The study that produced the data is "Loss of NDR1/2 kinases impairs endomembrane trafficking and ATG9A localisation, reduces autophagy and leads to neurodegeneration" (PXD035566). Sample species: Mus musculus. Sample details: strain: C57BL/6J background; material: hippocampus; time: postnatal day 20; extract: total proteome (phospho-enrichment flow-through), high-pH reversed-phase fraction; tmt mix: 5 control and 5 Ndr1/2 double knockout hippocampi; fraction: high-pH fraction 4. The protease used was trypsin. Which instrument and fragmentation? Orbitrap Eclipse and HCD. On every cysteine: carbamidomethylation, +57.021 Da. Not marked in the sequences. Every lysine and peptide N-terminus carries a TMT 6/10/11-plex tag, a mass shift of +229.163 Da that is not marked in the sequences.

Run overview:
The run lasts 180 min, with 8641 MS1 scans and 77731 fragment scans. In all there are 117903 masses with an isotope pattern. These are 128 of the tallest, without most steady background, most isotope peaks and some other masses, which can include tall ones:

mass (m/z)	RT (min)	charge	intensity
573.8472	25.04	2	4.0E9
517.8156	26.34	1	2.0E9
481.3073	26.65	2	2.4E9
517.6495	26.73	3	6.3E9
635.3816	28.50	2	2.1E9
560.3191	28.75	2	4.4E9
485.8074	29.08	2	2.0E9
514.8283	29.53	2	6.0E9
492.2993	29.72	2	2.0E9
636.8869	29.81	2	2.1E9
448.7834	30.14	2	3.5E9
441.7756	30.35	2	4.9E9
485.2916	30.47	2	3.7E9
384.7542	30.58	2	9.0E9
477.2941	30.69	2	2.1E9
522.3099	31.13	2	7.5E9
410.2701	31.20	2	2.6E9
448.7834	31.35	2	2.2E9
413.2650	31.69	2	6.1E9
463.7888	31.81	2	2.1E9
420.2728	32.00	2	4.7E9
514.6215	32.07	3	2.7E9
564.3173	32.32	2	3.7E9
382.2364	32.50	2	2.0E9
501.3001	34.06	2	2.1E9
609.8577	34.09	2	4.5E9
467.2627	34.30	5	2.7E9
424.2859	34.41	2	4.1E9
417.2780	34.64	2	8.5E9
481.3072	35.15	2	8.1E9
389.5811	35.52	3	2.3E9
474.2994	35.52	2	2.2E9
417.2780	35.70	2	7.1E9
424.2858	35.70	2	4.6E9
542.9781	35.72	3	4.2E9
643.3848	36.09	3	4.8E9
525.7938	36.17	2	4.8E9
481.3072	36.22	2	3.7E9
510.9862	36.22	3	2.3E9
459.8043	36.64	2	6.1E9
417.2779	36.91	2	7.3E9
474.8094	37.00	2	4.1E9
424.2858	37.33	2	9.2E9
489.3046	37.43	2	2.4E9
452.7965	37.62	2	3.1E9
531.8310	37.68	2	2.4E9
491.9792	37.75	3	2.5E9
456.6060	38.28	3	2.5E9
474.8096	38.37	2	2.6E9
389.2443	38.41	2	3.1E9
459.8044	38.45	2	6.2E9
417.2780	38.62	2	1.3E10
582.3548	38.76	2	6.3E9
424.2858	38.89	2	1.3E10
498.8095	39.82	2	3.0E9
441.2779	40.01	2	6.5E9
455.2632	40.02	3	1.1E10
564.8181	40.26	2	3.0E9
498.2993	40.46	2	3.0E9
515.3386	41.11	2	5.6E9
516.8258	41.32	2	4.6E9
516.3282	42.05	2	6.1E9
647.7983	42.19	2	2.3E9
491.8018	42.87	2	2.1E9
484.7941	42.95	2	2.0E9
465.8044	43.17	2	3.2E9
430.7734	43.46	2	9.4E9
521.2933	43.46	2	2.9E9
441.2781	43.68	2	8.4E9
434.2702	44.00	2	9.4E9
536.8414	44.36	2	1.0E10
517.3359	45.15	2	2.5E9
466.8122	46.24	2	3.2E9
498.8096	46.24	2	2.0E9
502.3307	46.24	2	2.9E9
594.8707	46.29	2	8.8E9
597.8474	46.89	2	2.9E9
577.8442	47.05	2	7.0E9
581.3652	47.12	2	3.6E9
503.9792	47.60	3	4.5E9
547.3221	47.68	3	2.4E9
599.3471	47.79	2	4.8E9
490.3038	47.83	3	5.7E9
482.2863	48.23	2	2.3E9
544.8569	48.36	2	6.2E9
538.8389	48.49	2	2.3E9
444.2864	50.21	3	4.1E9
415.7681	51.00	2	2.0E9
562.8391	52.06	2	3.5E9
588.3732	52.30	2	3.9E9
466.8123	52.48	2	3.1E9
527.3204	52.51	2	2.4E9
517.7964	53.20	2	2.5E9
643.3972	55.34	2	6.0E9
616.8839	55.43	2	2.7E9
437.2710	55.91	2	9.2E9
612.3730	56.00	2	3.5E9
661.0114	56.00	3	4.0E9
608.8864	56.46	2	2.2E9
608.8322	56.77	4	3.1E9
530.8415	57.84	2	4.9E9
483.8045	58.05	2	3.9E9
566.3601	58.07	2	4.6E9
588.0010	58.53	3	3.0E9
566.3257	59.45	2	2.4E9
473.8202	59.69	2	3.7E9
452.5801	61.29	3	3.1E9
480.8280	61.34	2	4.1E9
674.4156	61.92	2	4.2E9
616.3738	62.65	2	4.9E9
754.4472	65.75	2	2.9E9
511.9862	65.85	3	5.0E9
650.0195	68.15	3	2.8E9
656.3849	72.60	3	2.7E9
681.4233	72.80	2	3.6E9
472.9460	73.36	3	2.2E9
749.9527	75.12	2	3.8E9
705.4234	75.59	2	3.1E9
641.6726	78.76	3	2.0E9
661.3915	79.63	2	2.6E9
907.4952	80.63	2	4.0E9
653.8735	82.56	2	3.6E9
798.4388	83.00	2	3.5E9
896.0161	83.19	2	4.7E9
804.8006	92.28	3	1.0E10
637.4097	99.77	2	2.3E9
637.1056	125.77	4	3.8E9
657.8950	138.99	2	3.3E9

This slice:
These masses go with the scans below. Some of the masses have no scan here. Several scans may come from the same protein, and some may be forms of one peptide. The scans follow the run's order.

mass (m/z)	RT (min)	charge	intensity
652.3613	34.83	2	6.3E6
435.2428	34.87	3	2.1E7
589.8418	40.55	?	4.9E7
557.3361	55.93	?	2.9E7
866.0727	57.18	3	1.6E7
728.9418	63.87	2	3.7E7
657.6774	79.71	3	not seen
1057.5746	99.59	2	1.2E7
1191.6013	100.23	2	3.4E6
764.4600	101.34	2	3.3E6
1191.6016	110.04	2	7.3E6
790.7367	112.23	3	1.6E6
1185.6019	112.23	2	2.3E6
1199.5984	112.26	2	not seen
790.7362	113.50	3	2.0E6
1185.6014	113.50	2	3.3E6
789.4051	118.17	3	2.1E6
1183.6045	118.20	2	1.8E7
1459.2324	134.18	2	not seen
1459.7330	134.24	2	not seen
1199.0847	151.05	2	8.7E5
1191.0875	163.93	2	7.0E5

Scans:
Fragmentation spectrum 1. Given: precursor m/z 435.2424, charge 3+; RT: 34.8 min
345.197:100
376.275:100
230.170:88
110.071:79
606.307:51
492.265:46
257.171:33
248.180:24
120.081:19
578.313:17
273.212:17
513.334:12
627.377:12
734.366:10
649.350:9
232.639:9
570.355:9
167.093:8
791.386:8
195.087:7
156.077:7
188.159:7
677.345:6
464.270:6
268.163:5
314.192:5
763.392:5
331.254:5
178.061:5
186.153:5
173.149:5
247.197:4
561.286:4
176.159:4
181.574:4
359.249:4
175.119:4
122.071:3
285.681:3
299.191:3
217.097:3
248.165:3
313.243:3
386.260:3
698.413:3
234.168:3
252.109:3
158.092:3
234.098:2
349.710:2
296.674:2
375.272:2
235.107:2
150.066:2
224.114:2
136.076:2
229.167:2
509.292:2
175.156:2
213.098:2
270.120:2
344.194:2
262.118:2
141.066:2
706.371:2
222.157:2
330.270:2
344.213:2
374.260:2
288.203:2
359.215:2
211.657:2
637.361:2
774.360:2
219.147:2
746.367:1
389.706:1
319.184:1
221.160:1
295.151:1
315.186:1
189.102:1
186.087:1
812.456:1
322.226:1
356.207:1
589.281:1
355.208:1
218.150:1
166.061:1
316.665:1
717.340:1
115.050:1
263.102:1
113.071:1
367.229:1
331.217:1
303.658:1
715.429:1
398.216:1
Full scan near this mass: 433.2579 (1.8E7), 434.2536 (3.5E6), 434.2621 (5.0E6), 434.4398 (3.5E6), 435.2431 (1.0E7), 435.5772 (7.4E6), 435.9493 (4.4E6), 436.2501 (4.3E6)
Fragment ions:
376.275,y1
513.334,y2
257.171,y2++
570.355,y3
285.681,y3++
627.377,y4
314.192,y4++
698.413,y5
349.710,y5++
812.456,y6
345.197,b1
492.265,b2
606.307,b3
677.345,b4
734.366,b5
791.386,b6
359.249,y1-NH3
398.216,y6-NH3++
589.281,b3-NH3
717.340,b5-NH3
774.360,b6-NH3
464.270,a2
578.313,a3
649.350,a4
706.371,a5
763.392,a6
115.050,int. GG
158.092,int. NA-CO
167.093,int. GH-CO
186.087,int. NA
195.087,int. GH
252.109,int. GGH
262.118,int. FN
110.071,immonium H
120.081,immonium F
230.170,cleaved tag
Rank 1: N(+0.98)FNAGGHK [99%]
From: Non-selective voltage-gated ion channel VDAC3 (Vdac3, Q60931)

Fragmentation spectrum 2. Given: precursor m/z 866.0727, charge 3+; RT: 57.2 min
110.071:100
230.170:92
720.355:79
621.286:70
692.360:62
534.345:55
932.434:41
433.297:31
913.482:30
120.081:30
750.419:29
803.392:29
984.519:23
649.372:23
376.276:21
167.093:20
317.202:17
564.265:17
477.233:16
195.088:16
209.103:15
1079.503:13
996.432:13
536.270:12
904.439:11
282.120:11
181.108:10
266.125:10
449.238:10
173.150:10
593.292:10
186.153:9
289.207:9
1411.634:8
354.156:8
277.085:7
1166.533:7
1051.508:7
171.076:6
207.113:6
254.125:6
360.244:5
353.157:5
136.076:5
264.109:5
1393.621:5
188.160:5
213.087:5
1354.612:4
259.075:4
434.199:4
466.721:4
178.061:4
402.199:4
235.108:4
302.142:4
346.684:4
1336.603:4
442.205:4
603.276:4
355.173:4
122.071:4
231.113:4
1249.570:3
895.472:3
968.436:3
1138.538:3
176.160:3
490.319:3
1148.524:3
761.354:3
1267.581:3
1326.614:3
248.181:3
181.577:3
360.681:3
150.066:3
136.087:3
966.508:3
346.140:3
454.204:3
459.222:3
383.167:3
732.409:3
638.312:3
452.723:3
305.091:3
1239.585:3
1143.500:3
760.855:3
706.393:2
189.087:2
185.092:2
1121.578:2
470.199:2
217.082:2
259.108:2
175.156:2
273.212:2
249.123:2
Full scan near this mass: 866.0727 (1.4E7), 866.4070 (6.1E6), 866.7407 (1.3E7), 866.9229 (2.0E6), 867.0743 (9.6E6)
Fragment ions:
376.276,y1
433.297,y2
534.345,y3
649.372,y4
750.419,y5
913.482,y6
984.519,y7
1121.578,y8
317.202,b1
477.233,b2
564.265,b3
621.286,b4
720.355,b5
996.432,b7
1143.500,b8
732.409,y5-H2O
895.472,y6-H2O
966.508,y7-H2O
459.222,b2-H2O
603.276,b4-H2O
803.392,b6-CH4SO
932.434,b7-CH4SO
1079.503,b8-CH4SO
1166.533,b9-CH4SO
1267.581,b10-CH4SO
1354.612,b11-CH4SO
1411.634,b12-CH4SO
289.207,a1
449.238,a2
536.270,a3
593.292,a4
692.360,a5
968.436,a7
167.093,int. GH-CO
171.076,int. ST-H2O
181.108,int. HA-CO
189.087,int. ST
195.088,int. GH
207.113,int. FS-CO
209.103,int. HA
217.082,int. TD
235.108,int. FS
259.075,int. M(+15.99)E-H2O
264.109,int. SGH-H2O
266.125,int. GHA
277.085,int. M(+15.99)E
282.120,int. SGH
305.091,int. CSG
353.157,int. SGHA
383.167,int. TSGH
110.071,immonium H
120.081,immonium F
136.076,immonium Y
230.170,cleaved tag
Rank 1: SCSGVM(+15.99)EFSTSGHAYTDTGK [99%]
From: a variant or close relative of Non-selective voltage-gated ion channel VDAC3 (Vdac3, Q60931)

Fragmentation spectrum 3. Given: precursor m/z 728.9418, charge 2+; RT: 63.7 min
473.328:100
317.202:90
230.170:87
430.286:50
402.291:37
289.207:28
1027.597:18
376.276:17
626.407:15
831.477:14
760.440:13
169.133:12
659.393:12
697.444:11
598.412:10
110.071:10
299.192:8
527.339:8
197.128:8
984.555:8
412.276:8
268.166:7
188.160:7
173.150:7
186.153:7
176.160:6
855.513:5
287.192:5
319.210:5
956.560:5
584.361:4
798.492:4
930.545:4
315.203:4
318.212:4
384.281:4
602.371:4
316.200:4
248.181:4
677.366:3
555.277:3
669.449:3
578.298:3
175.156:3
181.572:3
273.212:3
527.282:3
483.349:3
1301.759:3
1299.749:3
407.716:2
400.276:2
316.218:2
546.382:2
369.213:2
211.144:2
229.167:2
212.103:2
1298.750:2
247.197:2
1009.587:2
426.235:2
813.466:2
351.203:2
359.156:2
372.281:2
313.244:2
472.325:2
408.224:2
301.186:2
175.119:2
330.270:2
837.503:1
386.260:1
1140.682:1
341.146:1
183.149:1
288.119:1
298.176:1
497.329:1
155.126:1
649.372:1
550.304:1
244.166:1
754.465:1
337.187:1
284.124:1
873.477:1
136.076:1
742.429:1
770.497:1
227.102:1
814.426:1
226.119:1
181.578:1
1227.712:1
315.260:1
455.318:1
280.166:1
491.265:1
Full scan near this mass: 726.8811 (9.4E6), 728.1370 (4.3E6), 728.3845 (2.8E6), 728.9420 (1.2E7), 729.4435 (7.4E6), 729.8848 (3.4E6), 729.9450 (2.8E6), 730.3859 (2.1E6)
Fragment ions:
376.276,y1
473.328,y2
602.371,y3
659.393,y4
760.440,y5
831.477,y6
930.545,y7
1027.597,y8
1140.682,y9
317.202,b1
430.286,b2
527.339,b3
626.407,b4
697.444,b5
798.492,b6
855.513,b7
984.555,b8
455.318,y2-H2O
584.361,y3-H2O
742.429,y5-H2O
813.466,y6-H2O
1009.587,y8-H2O
412.276,b2-H2O
837.503,b7-H2O
289.207,a1
402.291,a2
598.412,a4
669.449,a5
770.497,a6
956.560,a8
169.133,int. PV-CO
183.149,int. LP-CO
197.128,int. PV
211.144,int. LP
227.102,int. EP
268.166,int. PVA
284.124,int. GEP
288.119,int. TGE
359.156,int. ATGE
369.213,int. PVAT
426.235,int. PVATG
555.277,int. PVATGE
230.170,cleaved tag
Rank 1: SLPVATGEPK [99%]
From: N-terminal EF-hand calcium-binding protein 2 (Necab2, Q91ZP9)

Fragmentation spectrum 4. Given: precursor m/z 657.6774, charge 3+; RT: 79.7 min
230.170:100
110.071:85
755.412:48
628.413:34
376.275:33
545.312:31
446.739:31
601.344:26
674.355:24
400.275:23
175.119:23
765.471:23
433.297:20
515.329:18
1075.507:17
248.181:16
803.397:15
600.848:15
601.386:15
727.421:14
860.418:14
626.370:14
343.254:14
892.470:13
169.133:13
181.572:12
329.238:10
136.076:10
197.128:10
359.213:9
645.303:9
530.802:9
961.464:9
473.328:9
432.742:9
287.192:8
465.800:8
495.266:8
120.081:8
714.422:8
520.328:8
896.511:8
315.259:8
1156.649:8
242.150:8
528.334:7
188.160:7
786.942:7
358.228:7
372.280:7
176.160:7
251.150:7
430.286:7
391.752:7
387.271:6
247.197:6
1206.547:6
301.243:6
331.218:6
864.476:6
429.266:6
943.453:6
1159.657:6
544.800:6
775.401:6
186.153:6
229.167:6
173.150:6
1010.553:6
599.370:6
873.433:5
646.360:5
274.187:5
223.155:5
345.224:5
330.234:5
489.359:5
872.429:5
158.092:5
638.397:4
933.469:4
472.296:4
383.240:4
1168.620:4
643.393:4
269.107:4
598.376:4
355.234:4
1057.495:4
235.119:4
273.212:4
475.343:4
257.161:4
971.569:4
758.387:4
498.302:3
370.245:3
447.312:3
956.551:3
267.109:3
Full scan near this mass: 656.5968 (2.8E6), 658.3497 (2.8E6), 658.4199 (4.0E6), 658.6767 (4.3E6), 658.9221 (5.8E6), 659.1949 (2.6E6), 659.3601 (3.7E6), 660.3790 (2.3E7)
Fragment ions:
175.119,y1
274.187,y2
387.271,y3
515.329,y4
628.413,y5
765.471,y6
383.240,y6++
896.511,y7
1010.553,y8
1168.620,y10
343.254,b1
430.286,b2
545.312,b3
674.355,b4
803.397,b5
860.418,b6
961.464,b7
1075.507,b8
1206.547,b9
158.092,y1-NH3
257.161,y2-NH3
370.245,y3-NH3
498.302,y4-NH3
943.453,b7-H2O
1057.495,b8-H2O
315.259,a1
646.360,a4
775.401,a5
933.469,a7
355.234,int. LQL
110.071,immonium H
230.170,cleaved tag
Rank 1: LSDEEGTNMHLQLVR [99%]
From: N-terminal EF-hand calcium-binding protein 2 (Necab2, Q91ZP9)

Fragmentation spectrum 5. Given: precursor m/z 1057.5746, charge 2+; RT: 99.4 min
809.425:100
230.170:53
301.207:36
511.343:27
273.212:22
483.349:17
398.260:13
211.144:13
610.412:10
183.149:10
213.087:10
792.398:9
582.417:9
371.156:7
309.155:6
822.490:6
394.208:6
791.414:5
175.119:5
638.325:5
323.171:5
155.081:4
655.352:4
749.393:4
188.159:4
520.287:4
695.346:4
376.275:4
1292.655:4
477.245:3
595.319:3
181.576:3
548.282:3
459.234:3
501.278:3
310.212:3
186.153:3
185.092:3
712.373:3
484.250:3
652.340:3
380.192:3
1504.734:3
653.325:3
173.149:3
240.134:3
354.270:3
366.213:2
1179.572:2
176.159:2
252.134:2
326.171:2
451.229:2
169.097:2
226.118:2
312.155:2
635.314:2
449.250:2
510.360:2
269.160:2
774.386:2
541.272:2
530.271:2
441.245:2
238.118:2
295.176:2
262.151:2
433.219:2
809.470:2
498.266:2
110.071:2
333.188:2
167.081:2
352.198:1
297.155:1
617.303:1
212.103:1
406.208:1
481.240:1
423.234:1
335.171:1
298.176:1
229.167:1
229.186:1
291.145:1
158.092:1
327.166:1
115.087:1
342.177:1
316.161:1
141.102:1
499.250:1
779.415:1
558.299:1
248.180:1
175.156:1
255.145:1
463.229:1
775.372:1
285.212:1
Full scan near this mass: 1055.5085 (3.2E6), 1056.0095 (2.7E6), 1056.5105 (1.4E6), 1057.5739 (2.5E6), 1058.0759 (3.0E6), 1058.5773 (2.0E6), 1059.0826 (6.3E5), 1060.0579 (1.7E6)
Fragment ions:
175.119,y1
262.151,y2
333.188,y3
501.278,y5
558.299,y6
655.352,y7
712.373,y8
809.425,y9
1179.572,y13
1292.655,y14
1504.734,y16
301.207,b1
398.260,b2
511.343,b3
610.412,b4
822.490,b6
158.092,y1-NH3
316.161,y3-NH3
484.250,y5-NH3
541.272,y6-NH3
638.325,y7-NH3
695.346,y8-NH3
791.414,y9-H2O
792.398,y9-NH3
273.212,a1
483.349,a3
582.417,a4
141.102,int. PA-CO
155.081,int. PG
167.081,int. PS-H2O
169.097,int. PA
183.149,int. PL-CO
185.092,int. PS
211.144,int. PL
212.103,int. GPG
213.087,int. PD
226.118,int. GPA
240.134,int. PAA
252.134,int. PGP
297.155,int. GPAA
298.176,int. IPS
309.155,int. PGPG
310.212,int. PLV
312.155,int. VPD
323.171,int. PGPA
326.171,int. PDI
327.166,int. PAAS
371.156,int. PSAD
394.208,int. PGPAA
406.208,int. PGPGP
477.245,int. PGPGPA
481.240,int. PGPAAS
230.170,cleaved tag
Rank 1: APLVPDIPSADPGPGPAASR [99%]
From: N-terminal EF-hand calcium-binding protein 2 (Necab2, Q91ZP9)

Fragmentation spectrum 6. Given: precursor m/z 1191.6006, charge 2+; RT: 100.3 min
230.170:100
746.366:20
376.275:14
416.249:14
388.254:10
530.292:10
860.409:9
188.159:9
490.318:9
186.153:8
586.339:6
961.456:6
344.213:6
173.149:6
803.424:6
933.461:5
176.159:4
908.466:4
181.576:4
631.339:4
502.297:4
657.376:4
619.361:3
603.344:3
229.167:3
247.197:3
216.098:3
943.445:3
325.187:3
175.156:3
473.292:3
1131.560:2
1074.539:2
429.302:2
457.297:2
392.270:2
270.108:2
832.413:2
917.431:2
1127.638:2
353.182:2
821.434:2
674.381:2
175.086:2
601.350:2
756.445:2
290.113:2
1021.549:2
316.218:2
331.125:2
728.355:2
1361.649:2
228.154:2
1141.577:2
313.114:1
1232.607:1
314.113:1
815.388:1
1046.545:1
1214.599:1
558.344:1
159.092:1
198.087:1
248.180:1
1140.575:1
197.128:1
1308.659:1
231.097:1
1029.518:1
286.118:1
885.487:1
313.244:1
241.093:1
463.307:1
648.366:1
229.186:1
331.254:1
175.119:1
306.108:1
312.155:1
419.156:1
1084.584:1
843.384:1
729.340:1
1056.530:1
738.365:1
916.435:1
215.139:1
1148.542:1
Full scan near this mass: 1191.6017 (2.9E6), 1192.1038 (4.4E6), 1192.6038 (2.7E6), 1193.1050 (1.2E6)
Fragment ions:
376.275,y1
490.318,y2
619.361,y3
821.434,y4
908.466,y5
1021.549,y6
1308.659,y9
416.249,b1
530.292,b2
631.339,b3
746.366,b4
860.409,b5
961.456,b6
1074.539,b7
1131.560,b8
1232.607,b9
1361.649,b10
473.292,y2-NH3
601.350,y3-H2O
803.424,y4-H2O
728.355,b4-H2O
729.340,b4-NH3
843.384,b5-NH3
943.445,b6-H2O
1056.530,b7-H2O
1214.599,b9-H2O
388.254,a1
502.297,a2
603.344,a3
832.413,a5
933.461,a6
1046.545,a7
313.114,int. NTD-H2O
331.125,int. NTD
419.156,int. SW(+15.99)E
159.092,immonium W
230.170,cleaved tag
Rank 1: WNTDNTLGTEISW(+15.99)ENK [90%]
From: Non-selective voltage-gated ion channel VDAC3 (Vdac3, Q60931)

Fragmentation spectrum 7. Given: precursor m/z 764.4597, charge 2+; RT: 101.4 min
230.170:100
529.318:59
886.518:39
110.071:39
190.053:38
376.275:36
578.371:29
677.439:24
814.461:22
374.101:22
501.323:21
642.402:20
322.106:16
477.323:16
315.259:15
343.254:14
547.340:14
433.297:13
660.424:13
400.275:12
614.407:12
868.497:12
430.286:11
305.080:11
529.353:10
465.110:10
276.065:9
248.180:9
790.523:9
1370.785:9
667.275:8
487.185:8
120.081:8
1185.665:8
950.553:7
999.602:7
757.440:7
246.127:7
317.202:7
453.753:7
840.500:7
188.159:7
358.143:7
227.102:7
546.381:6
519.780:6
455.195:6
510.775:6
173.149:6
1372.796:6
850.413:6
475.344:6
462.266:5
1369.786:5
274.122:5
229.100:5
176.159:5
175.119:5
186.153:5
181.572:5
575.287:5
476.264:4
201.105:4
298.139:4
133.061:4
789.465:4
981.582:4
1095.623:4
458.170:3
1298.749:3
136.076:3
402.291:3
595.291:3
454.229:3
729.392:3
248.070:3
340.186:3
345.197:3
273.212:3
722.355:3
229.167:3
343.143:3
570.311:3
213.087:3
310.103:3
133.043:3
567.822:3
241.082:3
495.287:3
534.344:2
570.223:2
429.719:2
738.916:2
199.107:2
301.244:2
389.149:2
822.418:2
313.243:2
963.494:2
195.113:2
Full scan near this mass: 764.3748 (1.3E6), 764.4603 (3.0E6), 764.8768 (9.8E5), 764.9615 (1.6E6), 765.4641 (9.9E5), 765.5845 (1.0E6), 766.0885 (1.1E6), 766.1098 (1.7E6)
Fragment ions:
376.275,y1
433.297,y2
547.340,y3
660.424,y4
789.465,y5
886.518,y6
999.602,y7
1185.665,y9
343.254,b1
400.275,b2
529.318,b3
642.402,b4
868.497,b6
981.582,b7
1095.623,b8
315.259,a1
501.323,a3
614.407,a4
840.500,a6
340.186,int. ELP
454.229,int. PELN
230.170,cleaved tag
Rank 1: LGELPELNGK [99%]
From: Alpha-globin transcription factor CP2 (Tfcp2, Q9ERA0)

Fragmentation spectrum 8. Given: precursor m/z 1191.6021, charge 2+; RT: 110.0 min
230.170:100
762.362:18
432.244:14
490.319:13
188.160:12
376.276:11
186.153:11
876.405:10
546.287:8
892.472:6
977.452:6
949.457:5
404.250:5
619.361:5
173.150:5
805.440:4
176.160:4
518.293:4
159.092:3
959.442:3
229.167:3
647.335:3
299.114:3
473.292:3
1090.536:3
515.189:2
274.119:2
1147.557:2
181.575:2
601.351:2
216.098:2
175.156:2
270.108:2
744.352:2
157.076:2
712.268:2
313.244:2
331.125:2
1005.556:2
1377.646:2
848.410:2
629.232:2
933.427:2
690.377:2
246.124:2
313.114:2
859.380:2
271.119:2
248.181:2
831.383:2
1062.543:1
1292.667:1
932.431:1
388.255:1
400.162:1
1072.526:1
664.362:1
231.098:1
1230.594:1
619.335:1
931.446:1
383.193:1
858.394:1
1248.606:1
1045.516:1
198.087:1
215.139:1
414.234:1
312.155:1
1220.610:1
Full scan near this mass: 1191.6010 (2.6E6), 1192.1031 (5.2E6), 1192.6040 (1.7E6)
Same precursor as scan 6, but 10 min later. A modification may sit on another residue here, which would move the fragments between the two sites. Shared peaks include that scan's y1, y2 and y3.
Fragment ions:
376.276,y1
490.319,y2
619.361,y3
805.440,y4
892.472,y5
1005.556,y6
1292.667,y9
432.244,b1
546.287,b2
647.335,b3
762.362,b4
876.405,b5
977.452,b6
1090.536,b7
1147.557,b8
1248.606,b9
1377.646,b10
473.292,y2-NH3
601.351,y3-H2O
744.352,b4-H2O
858.394,b5-H2O
859.380,b5-NH3
959.442,b6-H2O
1072.526,b7-H2O
1230.594,b9-H2O
404.250,a1
518.293,a2
619.335,a3
848.410,a5
949.457,a6
1062.543,a7
1220.610,a9
198.087,int. NT-H2O
215.139,int. TL
216.098,int. NT
231.098,int. TE
246.124,int. SW-CO
274.119,int. SW
313.114,int. NTD-H2O
331.125,int. NTD
159.092,immonium W
230.170,cleaved tag
Rank 1: W(+15.99)NTDNTLGTEISWENK [90%]
From: Non-selective voltage-gated ion channel VDAC3 (Vdac3, Q60931)

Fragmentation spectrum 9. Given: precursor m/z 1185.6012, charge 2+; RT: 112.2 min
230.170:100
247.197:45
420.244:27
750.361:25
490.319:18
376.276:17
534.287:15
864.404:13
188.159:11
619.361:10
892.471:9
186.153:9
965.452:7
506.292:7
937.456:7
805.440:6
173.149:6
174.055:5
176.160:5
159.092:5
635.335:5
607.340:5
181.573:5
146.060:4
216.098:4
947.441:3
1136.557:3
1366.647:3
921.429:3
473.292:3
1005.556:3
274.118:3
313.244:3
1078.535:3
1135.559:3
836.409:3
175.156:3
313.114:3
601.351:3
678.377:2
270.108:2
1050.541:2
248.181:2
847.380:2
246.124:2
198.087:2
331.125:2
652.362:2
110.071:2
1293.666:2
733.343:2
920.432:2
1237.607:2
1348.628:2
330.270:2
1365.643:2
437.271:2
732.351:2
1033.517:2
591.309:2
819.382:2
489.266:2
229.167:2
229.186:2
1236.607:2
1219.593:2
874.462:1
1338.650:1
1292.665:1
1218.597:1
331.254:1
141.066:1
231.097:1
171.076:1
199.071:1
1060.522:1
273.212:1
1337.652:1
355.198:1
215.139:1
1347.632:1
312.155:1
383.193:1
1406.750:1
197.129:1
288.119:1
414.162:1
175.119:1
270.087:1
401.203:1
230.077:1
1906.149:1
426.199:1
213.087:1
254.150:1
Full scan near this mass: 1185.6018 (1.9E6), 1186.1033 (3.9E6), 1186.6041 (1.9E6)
Compared with scan 6, the neutral mass is about 12.00 Da lighter. The peaks in common include that scan's y1, y2 and y3.
Fragment ions:
376.276,y1
490.319,y2
619.361,y3
805.440,y4
892.471,y5
1005.556,y6
1292.665,y9
420.244,b1
534.287,b2
635.335,b3
750.361,b4
864.404,b5
965.452,b6
1078.535,b7
1135.559,b8
1236.607,b9
1365.643,b10
473.292,y2-NH3
601.351,y3-H2O
874.462,y5-H2O
732.351,b4-H2O
847.380,b5-NH3
947.441,b6-H2O
1060.522,b7-H2O
1218.597,b9-H2O
1347.632,b10-H2O
1348.628,b10-NH3
506.292,a2
607.340,a3
836.409,a5
937.456,a6
1050.541,a7
1337.652,a10
197.129,int. TL-H2O
198.087,int. NT-H2O
213.087,int. TE-H2O
215.139,int. TL
216.098,int. NT
230.077,int. DN
231.097,int. TE
246.124,int. SW-CO
270.108,int. GTE-H2O
274.118,int. SW
288.119,int. GTE
313.114,int. NTD-H2O
331.125,int. NTD
401.203,int. LGTE
159.092,immonium W
230.170,cleaved tag
1136.557,b8 M+1
1219.593,b9-H2O M+1
1237.607,b9 M+1
1293.666,y9 M+1
1338.650,a10 M+1
Rank 1: W(+3.99)NTDNTLGTEISWENK [90%]
From: Non-selective voltage-gated ion channel VDAC3 (Vdac3, Q60931)

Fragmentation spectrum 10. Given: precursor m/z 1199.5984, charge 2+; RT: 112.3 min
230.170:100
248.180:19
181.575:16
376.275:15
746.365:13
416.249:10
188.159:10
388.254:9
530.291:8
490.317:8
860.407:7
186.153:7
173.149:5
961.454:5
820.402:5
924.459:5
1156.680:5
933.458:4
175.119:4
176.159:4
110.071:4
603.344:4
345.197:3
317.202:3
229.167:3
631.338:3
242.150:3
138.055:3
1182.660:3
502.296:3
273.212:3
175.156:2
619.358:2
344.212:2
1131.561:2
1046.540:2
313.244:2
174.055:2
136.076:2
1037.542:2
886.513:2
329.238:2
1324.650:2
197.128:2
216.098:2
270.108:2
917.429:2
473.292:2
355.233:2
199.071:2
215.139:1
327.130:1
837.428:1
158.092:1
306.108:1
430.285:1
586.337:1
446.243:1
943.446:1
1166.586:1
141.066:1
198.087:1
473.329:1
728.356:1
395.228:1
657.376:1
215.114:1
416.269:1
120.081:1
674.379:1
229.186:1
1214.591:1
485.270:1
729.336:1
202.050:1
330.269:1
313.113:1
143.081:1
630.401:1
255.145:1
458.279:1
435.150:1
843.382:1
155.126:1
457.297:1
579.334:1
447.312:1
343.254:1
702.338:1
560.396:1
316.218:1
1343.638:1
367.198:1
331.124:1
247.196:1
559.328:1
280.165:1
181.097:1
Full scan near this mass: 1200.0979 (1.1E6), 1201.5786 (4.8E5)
Compared with scan 8, the neutral mass is about 15.99 Da heavier. Shared peaks include scan 8's y1, y2 and y3.
Fragment ions:
376.275,y1
490.317,y2
619.358,y3
837.428,y4
924.459,y5
1037.542,y6
1166.586,y7
1324.650,y9
416.249,b1
530.291,b2
631.338,b3
746.365,b4
860.407,b5
961.454,b6
1131.561,b8
473.292,y2-NH3
820.402,y4-NH3
728.356,b4-H2O
729.336,b4-NH3
843.382,b5-NH3
943.446,b6-H2O
1214.591,b9-H2O
1343.638,b10-H2O
388.254,a1
502.296,a2
603.344,a3
933.458,a6
313.113,int. NTD-H2O
331.124,int. NTD
435.150,int. SW(+31.99)E
230.170,cleaved tag
Rank 1: WNTDNTLGTEISW(+31.99)ENK [90%]
From: Non-selective voltage-gated ion channel VDAC3 (Vdac3, Q60931)

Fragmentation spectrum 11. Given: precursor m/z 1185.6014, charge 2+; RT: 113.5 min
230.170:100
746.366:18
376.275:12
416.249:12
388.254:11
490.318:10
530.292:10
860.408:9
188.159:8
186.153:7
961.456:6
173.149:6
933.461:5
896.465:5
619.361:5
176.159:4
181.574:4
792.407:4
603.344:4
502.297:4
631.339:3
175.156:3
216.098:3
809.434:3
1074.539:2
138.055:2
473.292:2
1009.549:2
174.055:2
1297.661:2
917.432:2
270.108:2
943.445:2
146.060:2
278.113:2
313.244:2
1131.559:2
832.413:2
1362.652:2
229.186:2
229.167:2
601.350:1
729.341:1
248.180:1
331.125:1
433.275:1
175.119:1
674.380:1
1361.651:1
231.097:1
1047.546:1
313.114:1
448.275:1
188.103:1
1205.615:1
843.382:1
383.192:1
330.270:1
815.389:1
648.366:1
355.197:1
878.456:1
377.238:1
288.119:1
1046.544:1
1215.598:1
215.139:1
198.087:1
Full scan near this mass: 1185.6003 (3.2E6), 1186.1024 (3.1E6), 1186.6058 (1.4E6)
The same precursor as scan 9. A modification may sit on another residue here, which would move the fragments between the two sites. The peaks in common include that scan's y1, y2 and y3.
Fragment ions:
376.275,y1
490.318,y2
619.361,y3
809.434,y4
896.465,y5
1009.549,y6
416.249,b1
530.292,b2
631.339,b3
746.366,b4
860.408,b5
961.456,b6
1074.539,b7
1131.559,b8
1361.651,b10
473.292,y2-NH3
601.350,y3-H2O
792.407,y4-NH3
878.456,y5-H2O
729.341,b4-NH3
843.382,b5-NH3
943.445,b6-H2O
388.254,a1
502.297,a2
603.344,a3
832.413,a5
933.461,a6
1046.544,a7
188.103,int. NT-CO
198.087,int. NT-H2O
215.139,int. TL
216.098,int. NT
231.097,int. TE
270.108,int. GTE-H2O
278.113,int. SW(+3.99)
288.119,int. GTE
313.114,int. NTD-H2O
331.125,int. NTD
230.170,cleaved tag
1047.546,a7 M+1
1362.652,b10 M+1
Rank 1: WNTDNTLGTEISW(+3.99)ENK [90%]
From: Non-selective voltage-gated ion channel VDAC3 (Vdac3, Q60931)

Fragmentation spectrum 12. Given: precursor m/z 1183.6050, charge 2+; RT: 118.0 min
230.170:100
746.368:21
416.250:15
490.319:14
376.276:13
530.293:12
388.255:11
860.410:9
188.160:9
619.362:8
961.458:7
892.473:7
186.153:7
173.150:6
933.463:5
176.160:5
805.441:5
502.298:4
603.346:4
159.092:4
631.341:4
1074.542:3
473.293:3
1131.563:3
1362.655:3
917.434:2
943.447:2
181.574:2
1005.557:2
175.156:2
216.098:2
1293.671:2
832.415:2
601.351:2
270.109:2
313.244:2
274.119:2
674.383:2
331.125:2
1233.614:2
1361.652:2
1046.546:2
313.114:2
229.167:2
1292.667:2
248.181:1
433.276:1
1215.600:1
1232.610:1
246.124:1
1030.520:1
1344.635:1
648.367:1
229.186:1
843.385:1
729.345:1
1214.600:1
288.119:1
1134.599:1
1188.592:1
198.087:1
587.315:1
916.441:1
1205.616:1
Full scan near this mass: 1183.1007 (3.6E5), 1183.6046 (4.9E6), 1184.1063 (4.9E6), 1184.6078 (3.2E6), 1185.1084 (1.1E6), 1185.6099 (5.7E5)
Against scan 9, the neutral mass is about 3.99 Da lighter. Shared peaks include scan 9's y1, y2, y3, y4, y5, y6 and y9. Shifted by that mass: that scan's b1 to 416.250, b2 to 530.293, b3 to 631.341, b4 to 746.368, b5 to 860.410.
Fragment ions:
376.276,y1
490.319,y2
619.362,y3
805.441,y4
892.473,y5
1005.557,y6
1134.599,y7
1292.667,y9
416.250,b1
530.293,b2
631.341,b3
746.368,b4
860.410,b5
961.458,b6
1074.542,b7
1131.563,b8
1232.610,b9
1361.652,b10
473.293,y2-NH3
601.351,y3-H2O
729.345,b4-NH3
843.385,b5-NH3
943.447,b6-H2O
1214.600,b9-H2O
1344.635,b10-NH3
388.255,a1
502.298,a2
603.346,a3
832.415,a5
933.463,a6
1046.546,a7
198.087,int. NT-H2O
216.098,int. NT
246.124,int. SW-CO
270.109,int. GTE-H2O
274.119,int. SW
288.119,int. GTE
313.114,int. NTD-H2O
331.125,int. NTD
159.092,immonium W
230.170,cleaved tag
1215.600,b9-H2O M+1
1233.614,b9 M+1
1293.671,y9 M+1
1362.655,b10 M+1
Rank 1: WNTDNTLGTEISWENK [99%]
From: Non-selective voltage-gated ion channel VDAC3 (Vdac3, Q60931)

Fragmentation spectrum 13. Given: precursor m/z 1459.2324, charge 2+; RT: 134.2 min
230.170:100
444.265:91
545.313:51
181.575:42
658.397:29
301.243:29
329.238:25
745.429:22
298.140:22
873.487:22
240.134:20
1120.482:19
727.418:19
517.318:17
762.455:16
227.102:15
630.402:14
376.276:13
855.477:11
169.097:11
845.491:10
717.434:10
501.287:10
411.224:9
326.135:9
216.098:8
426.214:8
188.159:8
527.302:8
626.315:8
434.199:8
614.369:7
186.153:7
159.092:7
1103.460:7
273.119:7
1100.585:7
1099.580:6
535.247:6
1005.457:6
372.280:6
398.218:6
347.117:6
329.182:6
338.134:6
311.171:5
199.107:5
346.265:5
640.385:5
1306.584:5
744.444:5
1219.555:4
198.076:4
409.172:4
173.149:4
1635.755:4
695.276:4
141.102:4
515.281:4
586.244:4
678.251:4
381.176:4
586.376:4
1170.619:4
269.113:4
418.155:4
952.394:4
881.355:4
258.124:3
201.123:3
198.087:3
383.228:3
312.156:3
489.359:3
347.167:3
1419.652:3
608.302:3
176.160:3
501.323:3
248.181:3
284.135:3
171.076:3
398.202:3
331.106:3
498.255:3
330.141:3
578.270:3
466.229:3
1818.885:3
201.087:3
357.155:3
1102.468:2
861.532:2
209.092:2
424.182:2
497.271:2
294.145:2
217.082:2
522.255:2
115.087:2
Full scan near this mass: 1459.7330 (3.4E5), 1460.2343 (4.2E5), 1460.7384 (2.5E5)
Fragment ions:
347.167,y3
434.199,y4
535.247,y5
695.276,y6
881.355,y7
952.394,y8
1120.482,y10
1219.555,y11
1306.584,y12
1818.885,y17
329.238,b1
444.265,b2
545.313,b3
658.397,b4
745.429,b5
873.487,b6
1099.580,b8
1170.619,b9
273.119,y2-NH3
330.141,y3-NH3
678.251,y6-NH3
1102.468,y10-H2O
1103.460,y10-NH3
527.302,b3-H2O
640.385,b4-H2O
727.418,b5-H2O
855.477,b6-H2O
301.243,a1
517.318,a3
630.402,a4
717.434,a5
845.491,a6
141.102,int. PA-CO
169.097,int. PA
198.087,int. SQ-H2O
199.107,int. PE-CO
201.087,int. EA
201.123,int. LS
209.092,int. PE-H2O
216.098,int. SQ
217.082,int. DT
227.102,int. PE
240.134,int. PAA
258.124,int. AW
298.140,int. PEA
311.171,int. LSQ-H2O
329.182,int. LSQ
347.117,int. WC
411.224,int. PEAL
418.155,int. AWC
426.214,int. PAAW
498.255,int. PEALS
586.244,int. PAAWC
626.315,int. PEALSQ
159.092,immonium W
230.170,cleaved tag
1100.585,b8 M+1
Rank 1: VDTLSQPEALSQISVPAAWCTSGRD [99%]
From: N-terminal EF-hand calcium-binding protein 2 (Necab2, Q91ZP9)

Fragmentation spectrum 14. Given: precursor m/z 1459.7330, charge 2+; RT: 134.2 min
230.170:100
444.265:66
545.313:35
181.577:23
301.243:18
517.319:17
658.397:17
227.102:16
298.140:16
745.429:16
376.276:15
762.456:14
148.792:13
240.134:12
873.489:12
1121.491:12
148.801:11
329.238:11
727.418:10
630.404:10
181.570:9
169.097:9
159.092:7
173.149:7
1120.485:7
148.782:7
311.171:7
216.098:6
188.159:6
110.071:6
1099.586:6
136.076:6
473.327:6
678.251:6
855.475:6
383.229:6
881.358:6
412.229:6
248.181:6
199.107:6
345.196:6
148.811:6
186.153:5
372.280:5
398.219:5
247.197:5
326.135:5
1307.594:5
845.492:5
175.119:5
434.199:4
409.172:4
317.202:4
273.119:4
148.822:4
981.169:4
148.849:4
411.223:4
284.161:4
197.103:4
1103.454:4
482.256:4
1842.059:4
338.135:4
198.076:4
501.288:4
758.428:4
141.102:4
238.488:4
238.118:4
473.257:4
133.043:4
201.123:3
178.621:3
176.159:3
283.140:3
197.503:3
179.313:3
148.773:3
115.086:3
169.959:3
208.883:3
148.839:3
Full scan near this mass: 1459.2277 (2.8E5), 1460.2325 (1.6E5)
Fragment ions:
434.199,y4
881.358,y7
1120.485,y10
329.238,b1
444.265,b2
545.313,b3
658.397,b4
745.429,b5
873.489,b6
1099.586,b8
273.119,y2-NH3
678.251,y6-NH3
1103.454,y10-NH3
727.418,b5-H2O
855.475,b6-H2O
301.243,a1
517.319,a3
630.404,a4
845.492,a6
240.134,int. PAA
284.161,int. SVP
298.140,int. PEA
411.223,int. PEAL
133.043,immonium C(cam)
159.092,immonium W
230.170,cleaved tag
1121.491,y10 M+1
Rank 1: VDTLSQPEALSQISVPAAWCTSGRD isolated at M+1 [90%]
From: N-terminal EF-hand calcium-binding protein 2 (Necab2, Q91ZP9)

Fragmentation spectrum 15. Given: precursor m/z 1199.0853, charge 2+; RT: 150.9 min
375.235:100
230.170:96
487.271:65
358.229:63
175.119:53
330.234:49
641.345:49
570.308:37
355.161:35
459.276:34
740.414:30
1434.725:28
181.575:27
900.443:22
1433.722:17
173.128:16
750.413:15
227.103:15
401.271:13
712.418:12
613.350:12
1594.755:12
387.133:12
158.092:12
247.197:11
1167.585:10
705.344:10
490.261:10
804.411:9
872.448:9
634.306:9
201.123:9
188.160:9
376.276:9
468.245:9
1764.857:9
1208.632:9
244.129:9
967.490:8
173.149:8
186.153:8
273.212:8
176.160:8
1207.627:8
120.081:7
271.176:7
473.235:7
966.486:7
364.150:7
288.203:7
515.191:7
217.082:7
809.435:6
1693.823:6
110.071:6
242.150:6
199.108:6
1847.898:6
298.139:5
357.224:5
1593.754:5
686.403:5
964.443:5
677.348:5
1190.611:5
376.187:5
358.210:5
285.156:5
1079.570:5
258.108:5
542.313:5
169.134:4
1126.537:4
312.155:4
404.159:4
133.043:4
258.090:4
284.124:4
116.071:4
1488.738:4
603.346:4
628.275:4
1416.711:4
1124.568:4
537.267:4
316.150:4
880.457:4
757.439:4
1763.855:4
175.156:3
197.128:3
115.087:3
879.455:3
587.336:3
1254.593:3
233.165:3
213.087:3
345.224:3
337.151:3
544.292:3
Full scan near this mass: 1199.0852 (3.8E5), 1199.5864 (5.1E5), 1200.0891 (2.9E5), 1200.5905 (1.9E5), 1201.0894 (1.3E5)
Fragment ions:
175.119,y1
288.203,y2
375.235,y3
490.261,y4
603.346,y5
750.413,y6
879.455,y7
966.486,y8
1079.570,y9
1207.627,y10
1433.722,y12
1593.754,y13
1763.855,y15
358.229,b1
487.271,b2
634.306,b3
705.344,b4
804.411,b5
964.443,b6
158.092,y1-NH3
271.176,y2-NH3
357.224,y3-H2O
358.210,y3-NH3
473.235,y4-NH3
1190.611,y10-NH3
570.308,b3-CH4SO
641.345,b4-CH4SO
740.414,b5-CH4SO
900.443,b6-CH4SO
1126.537,b8-CH4SO
1254.593,b9-CH4SO
330.234,a1
459.276,a2
677.348,a4
173.128,int. LS-CO
199.108,int. PE-CO
201.123,int. LS
217.082,int. SE
227.103,int. PE
242.150,int. QL
258.090,int. CP
258.108,int. EQ
298.139,int. LDS-H2O
316.150,int. LDS
337.151,int. PEQ-H2O
355.161,int. PEQ
364.150,int. SEF
376.187,int. FLD
387.133,int. CPE
468.245,int. PEQL
515.191,int. CPEQ
120.081,immonium F
133.043,immonium C(cam)
230.170,cleaved tag
880.457,y7 M+1
1208.632,y10 M+1
1434.725,y12 M+1
Rank 1: QEM(+15.99)AVCPEQLSEFLDSLR [99%]
From: N-terminal EF-hand calcium-binding protein 2 (Necab2, Q91ZP9)

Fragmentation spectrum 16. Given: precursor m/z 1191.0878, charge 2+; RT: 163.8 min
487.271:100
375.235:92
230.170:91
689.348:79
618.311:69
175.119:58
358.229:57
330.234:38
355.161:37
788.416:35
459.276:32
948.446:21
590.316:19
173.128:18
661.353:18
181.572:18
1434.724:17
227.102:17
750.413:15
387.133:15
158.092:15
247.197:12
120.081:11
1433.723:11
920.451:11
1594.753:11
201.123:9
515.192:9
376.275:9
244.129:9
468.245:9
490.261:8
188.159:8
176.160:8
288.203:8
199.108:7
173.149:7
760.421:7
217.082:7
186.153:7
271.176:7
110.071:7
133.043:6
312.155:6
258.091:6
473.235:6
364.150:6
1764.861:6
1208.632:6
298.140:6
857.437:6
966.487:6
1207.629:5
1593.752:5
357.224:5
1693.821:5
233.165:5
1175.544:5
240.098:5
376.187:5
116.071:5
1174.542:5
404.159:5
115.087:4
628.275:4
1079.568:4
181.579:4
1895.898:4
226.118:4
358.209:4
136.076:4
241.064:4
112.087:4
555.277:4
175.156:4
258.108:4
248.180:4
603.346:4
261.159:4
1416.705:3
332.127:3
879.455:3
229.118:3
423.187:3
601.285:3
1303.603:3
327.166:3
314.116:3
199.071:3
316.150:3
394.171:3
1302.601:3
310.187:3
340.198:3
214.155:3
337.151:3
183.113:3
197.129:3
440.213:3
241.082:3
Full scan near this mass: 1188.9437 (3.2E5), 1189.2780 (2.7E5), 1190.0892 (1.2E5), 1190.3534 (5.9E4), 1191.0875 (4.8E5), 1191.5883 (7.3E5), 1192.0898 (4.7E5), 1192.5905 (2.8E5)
Compared with scan 15, the neutral mass is about 15.99 Da lighter. The peaks in common include scan 15's y5, y6, y7, y8, y9, y10, y12 and y13. Moved by the same mass: that scan's b3 to 618.311, b4 to 689.348, b5 to 788.416, b6 to 948.446.
Fragment ions:
175.119,y1
288.203,y2
375.235,y3
490.261,y4
603.346,y5
750.413,y6
879.455,y7
966.487,y8
1079.568,y9
1207.629,y10
1433.723,y12
1593.752,y13
358.229,b1
487.271,b2
618.311,b3
689.348,b4
788.416,b5
948.446,b6
1174.542,b8
1302.601,b9
158.092,y1-NH3
271.176,y2-NH3
357.224,y3-H2O
358.209,y3-NH3
473.235,y4-NH3
1416.705,y12-NH3
601.285,b3-NH3
330.234,a1
459.276,a2
590.316,a3
661.353,a4
760.421,a5
920.451,a6
173.128,int. LS-CO
183.113,int. LS-H2O
199.071,int. SE-H2O
199.108,int. PE-CO
201.123,int. LS
217.082,int. SE
227.102,int. PE
229.118,int. LD
233.165,int. FL-CO
240.098,int. EQ-H2O
258.091,int. CP
258.108,int. EQ
261.159,int. FL
298.140,int. LDS-H2O
314.116,int. EMA-H2O
316.150,int. LDS
332.127,int. EMA
337.151,int. PEQ-H2O
355.161,int. PEQ
364.150,int. SEF
376.187,int. FLD
387.133,int. CPE
468.245,int. PEQL
515.192,int. CPEQ
555.277,int. PEQLS
112.087,immonium R-NH3
120.081,immonium F
133.043,immonium C(cam)
230.170,cleaved tag
1175.544,b8 M+1
1208.632,y10 M+1
1303.603,b9 M+1
1434.724,y12 M+1
Rank 1: QEMAVCPEQLSEFLDSLR [99%]
From: N-terminal EF-hand calcium-binding protein 2 (Necab2, Q91ZP9)

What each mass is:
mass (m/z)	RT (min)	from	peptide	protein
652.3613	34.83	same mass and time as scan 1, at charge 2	N(+0.98)FNAGGHK	Vdac3
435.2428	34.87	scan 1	N(+0.98)FNAGGHK	Vdac3
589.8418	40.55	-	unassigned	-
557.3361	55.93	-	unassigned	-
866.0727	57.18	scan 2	SCSGVM(+15.99)EFSTSGHAYTDTGK	a variant or close relative of Vdac3
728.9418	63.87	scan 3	SLPVATGEPK	Necab2
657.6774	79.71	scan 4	LSDEEGTNMHLQLVR	Necab2
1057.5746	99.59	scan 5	APLVPDIPSADPGPGPAASR	Necab2
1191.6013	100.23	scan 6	WNTDNTLGTEISW(+15.99)ENK	Vdac3
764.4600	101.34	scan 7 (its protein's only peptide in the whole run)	LGELPELNGK	Tfcp2 (rests on one peptide)
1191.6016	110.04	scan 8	W(+15.99)NTDNTLGTEISWENK	Vdac3
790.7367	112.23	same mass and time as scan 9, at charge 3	W(+3.99)NTDNTLGTEISWENK	Vdac3
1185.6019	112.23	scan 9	W(+3.99)NTDNTLGTEISWENK	Vdac3
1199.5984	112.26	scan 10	WNTDNTLGTEISW(+31.99)ENK	Vdac3
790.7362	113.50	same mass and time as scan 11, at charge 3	WNTDNTLGTEISW(+3.99)ENK	Vdac3
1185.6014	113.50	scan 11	WNTDNTLGTEISW(+3.99)ENK	Vdac3
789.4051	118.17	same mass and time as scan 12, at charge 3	WNTDNTLGTEISWENK	Vdac3
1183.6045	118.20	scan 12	WNTDNTLGTEISWENK	Vdac3
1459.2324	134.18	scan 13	VDTLSQPEALSQISVPAAWCTSGRD	Necab2
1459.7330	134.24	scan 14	VDTLSQPEALSQISVPAAWCTSGRD isolated at M+1	Necab2
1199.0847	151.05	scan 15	QEM(+15.99)AVCPEQLSEFLDSLR	Necab2
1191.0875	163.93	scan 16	QEMAVCPEQLSEFLDSLR	Necab2

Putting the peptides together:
- Scans 1, 2, 6, 8, 9, 10, 11 and 12: 3 peptides of Non-selective voltage-gated ion channel VDAC3 (Vdac3, Q60931) or of its close relatives.
- Scans 3, 4, 5, 13, 14, 15 and 16: 5 peptides of N-terminal EF-hand calcium-binding protein 2 (Necab2, Q91ZP9). These scans cover residues 43-62, 238-247, 278-310 and 365-389 of its 389 residues.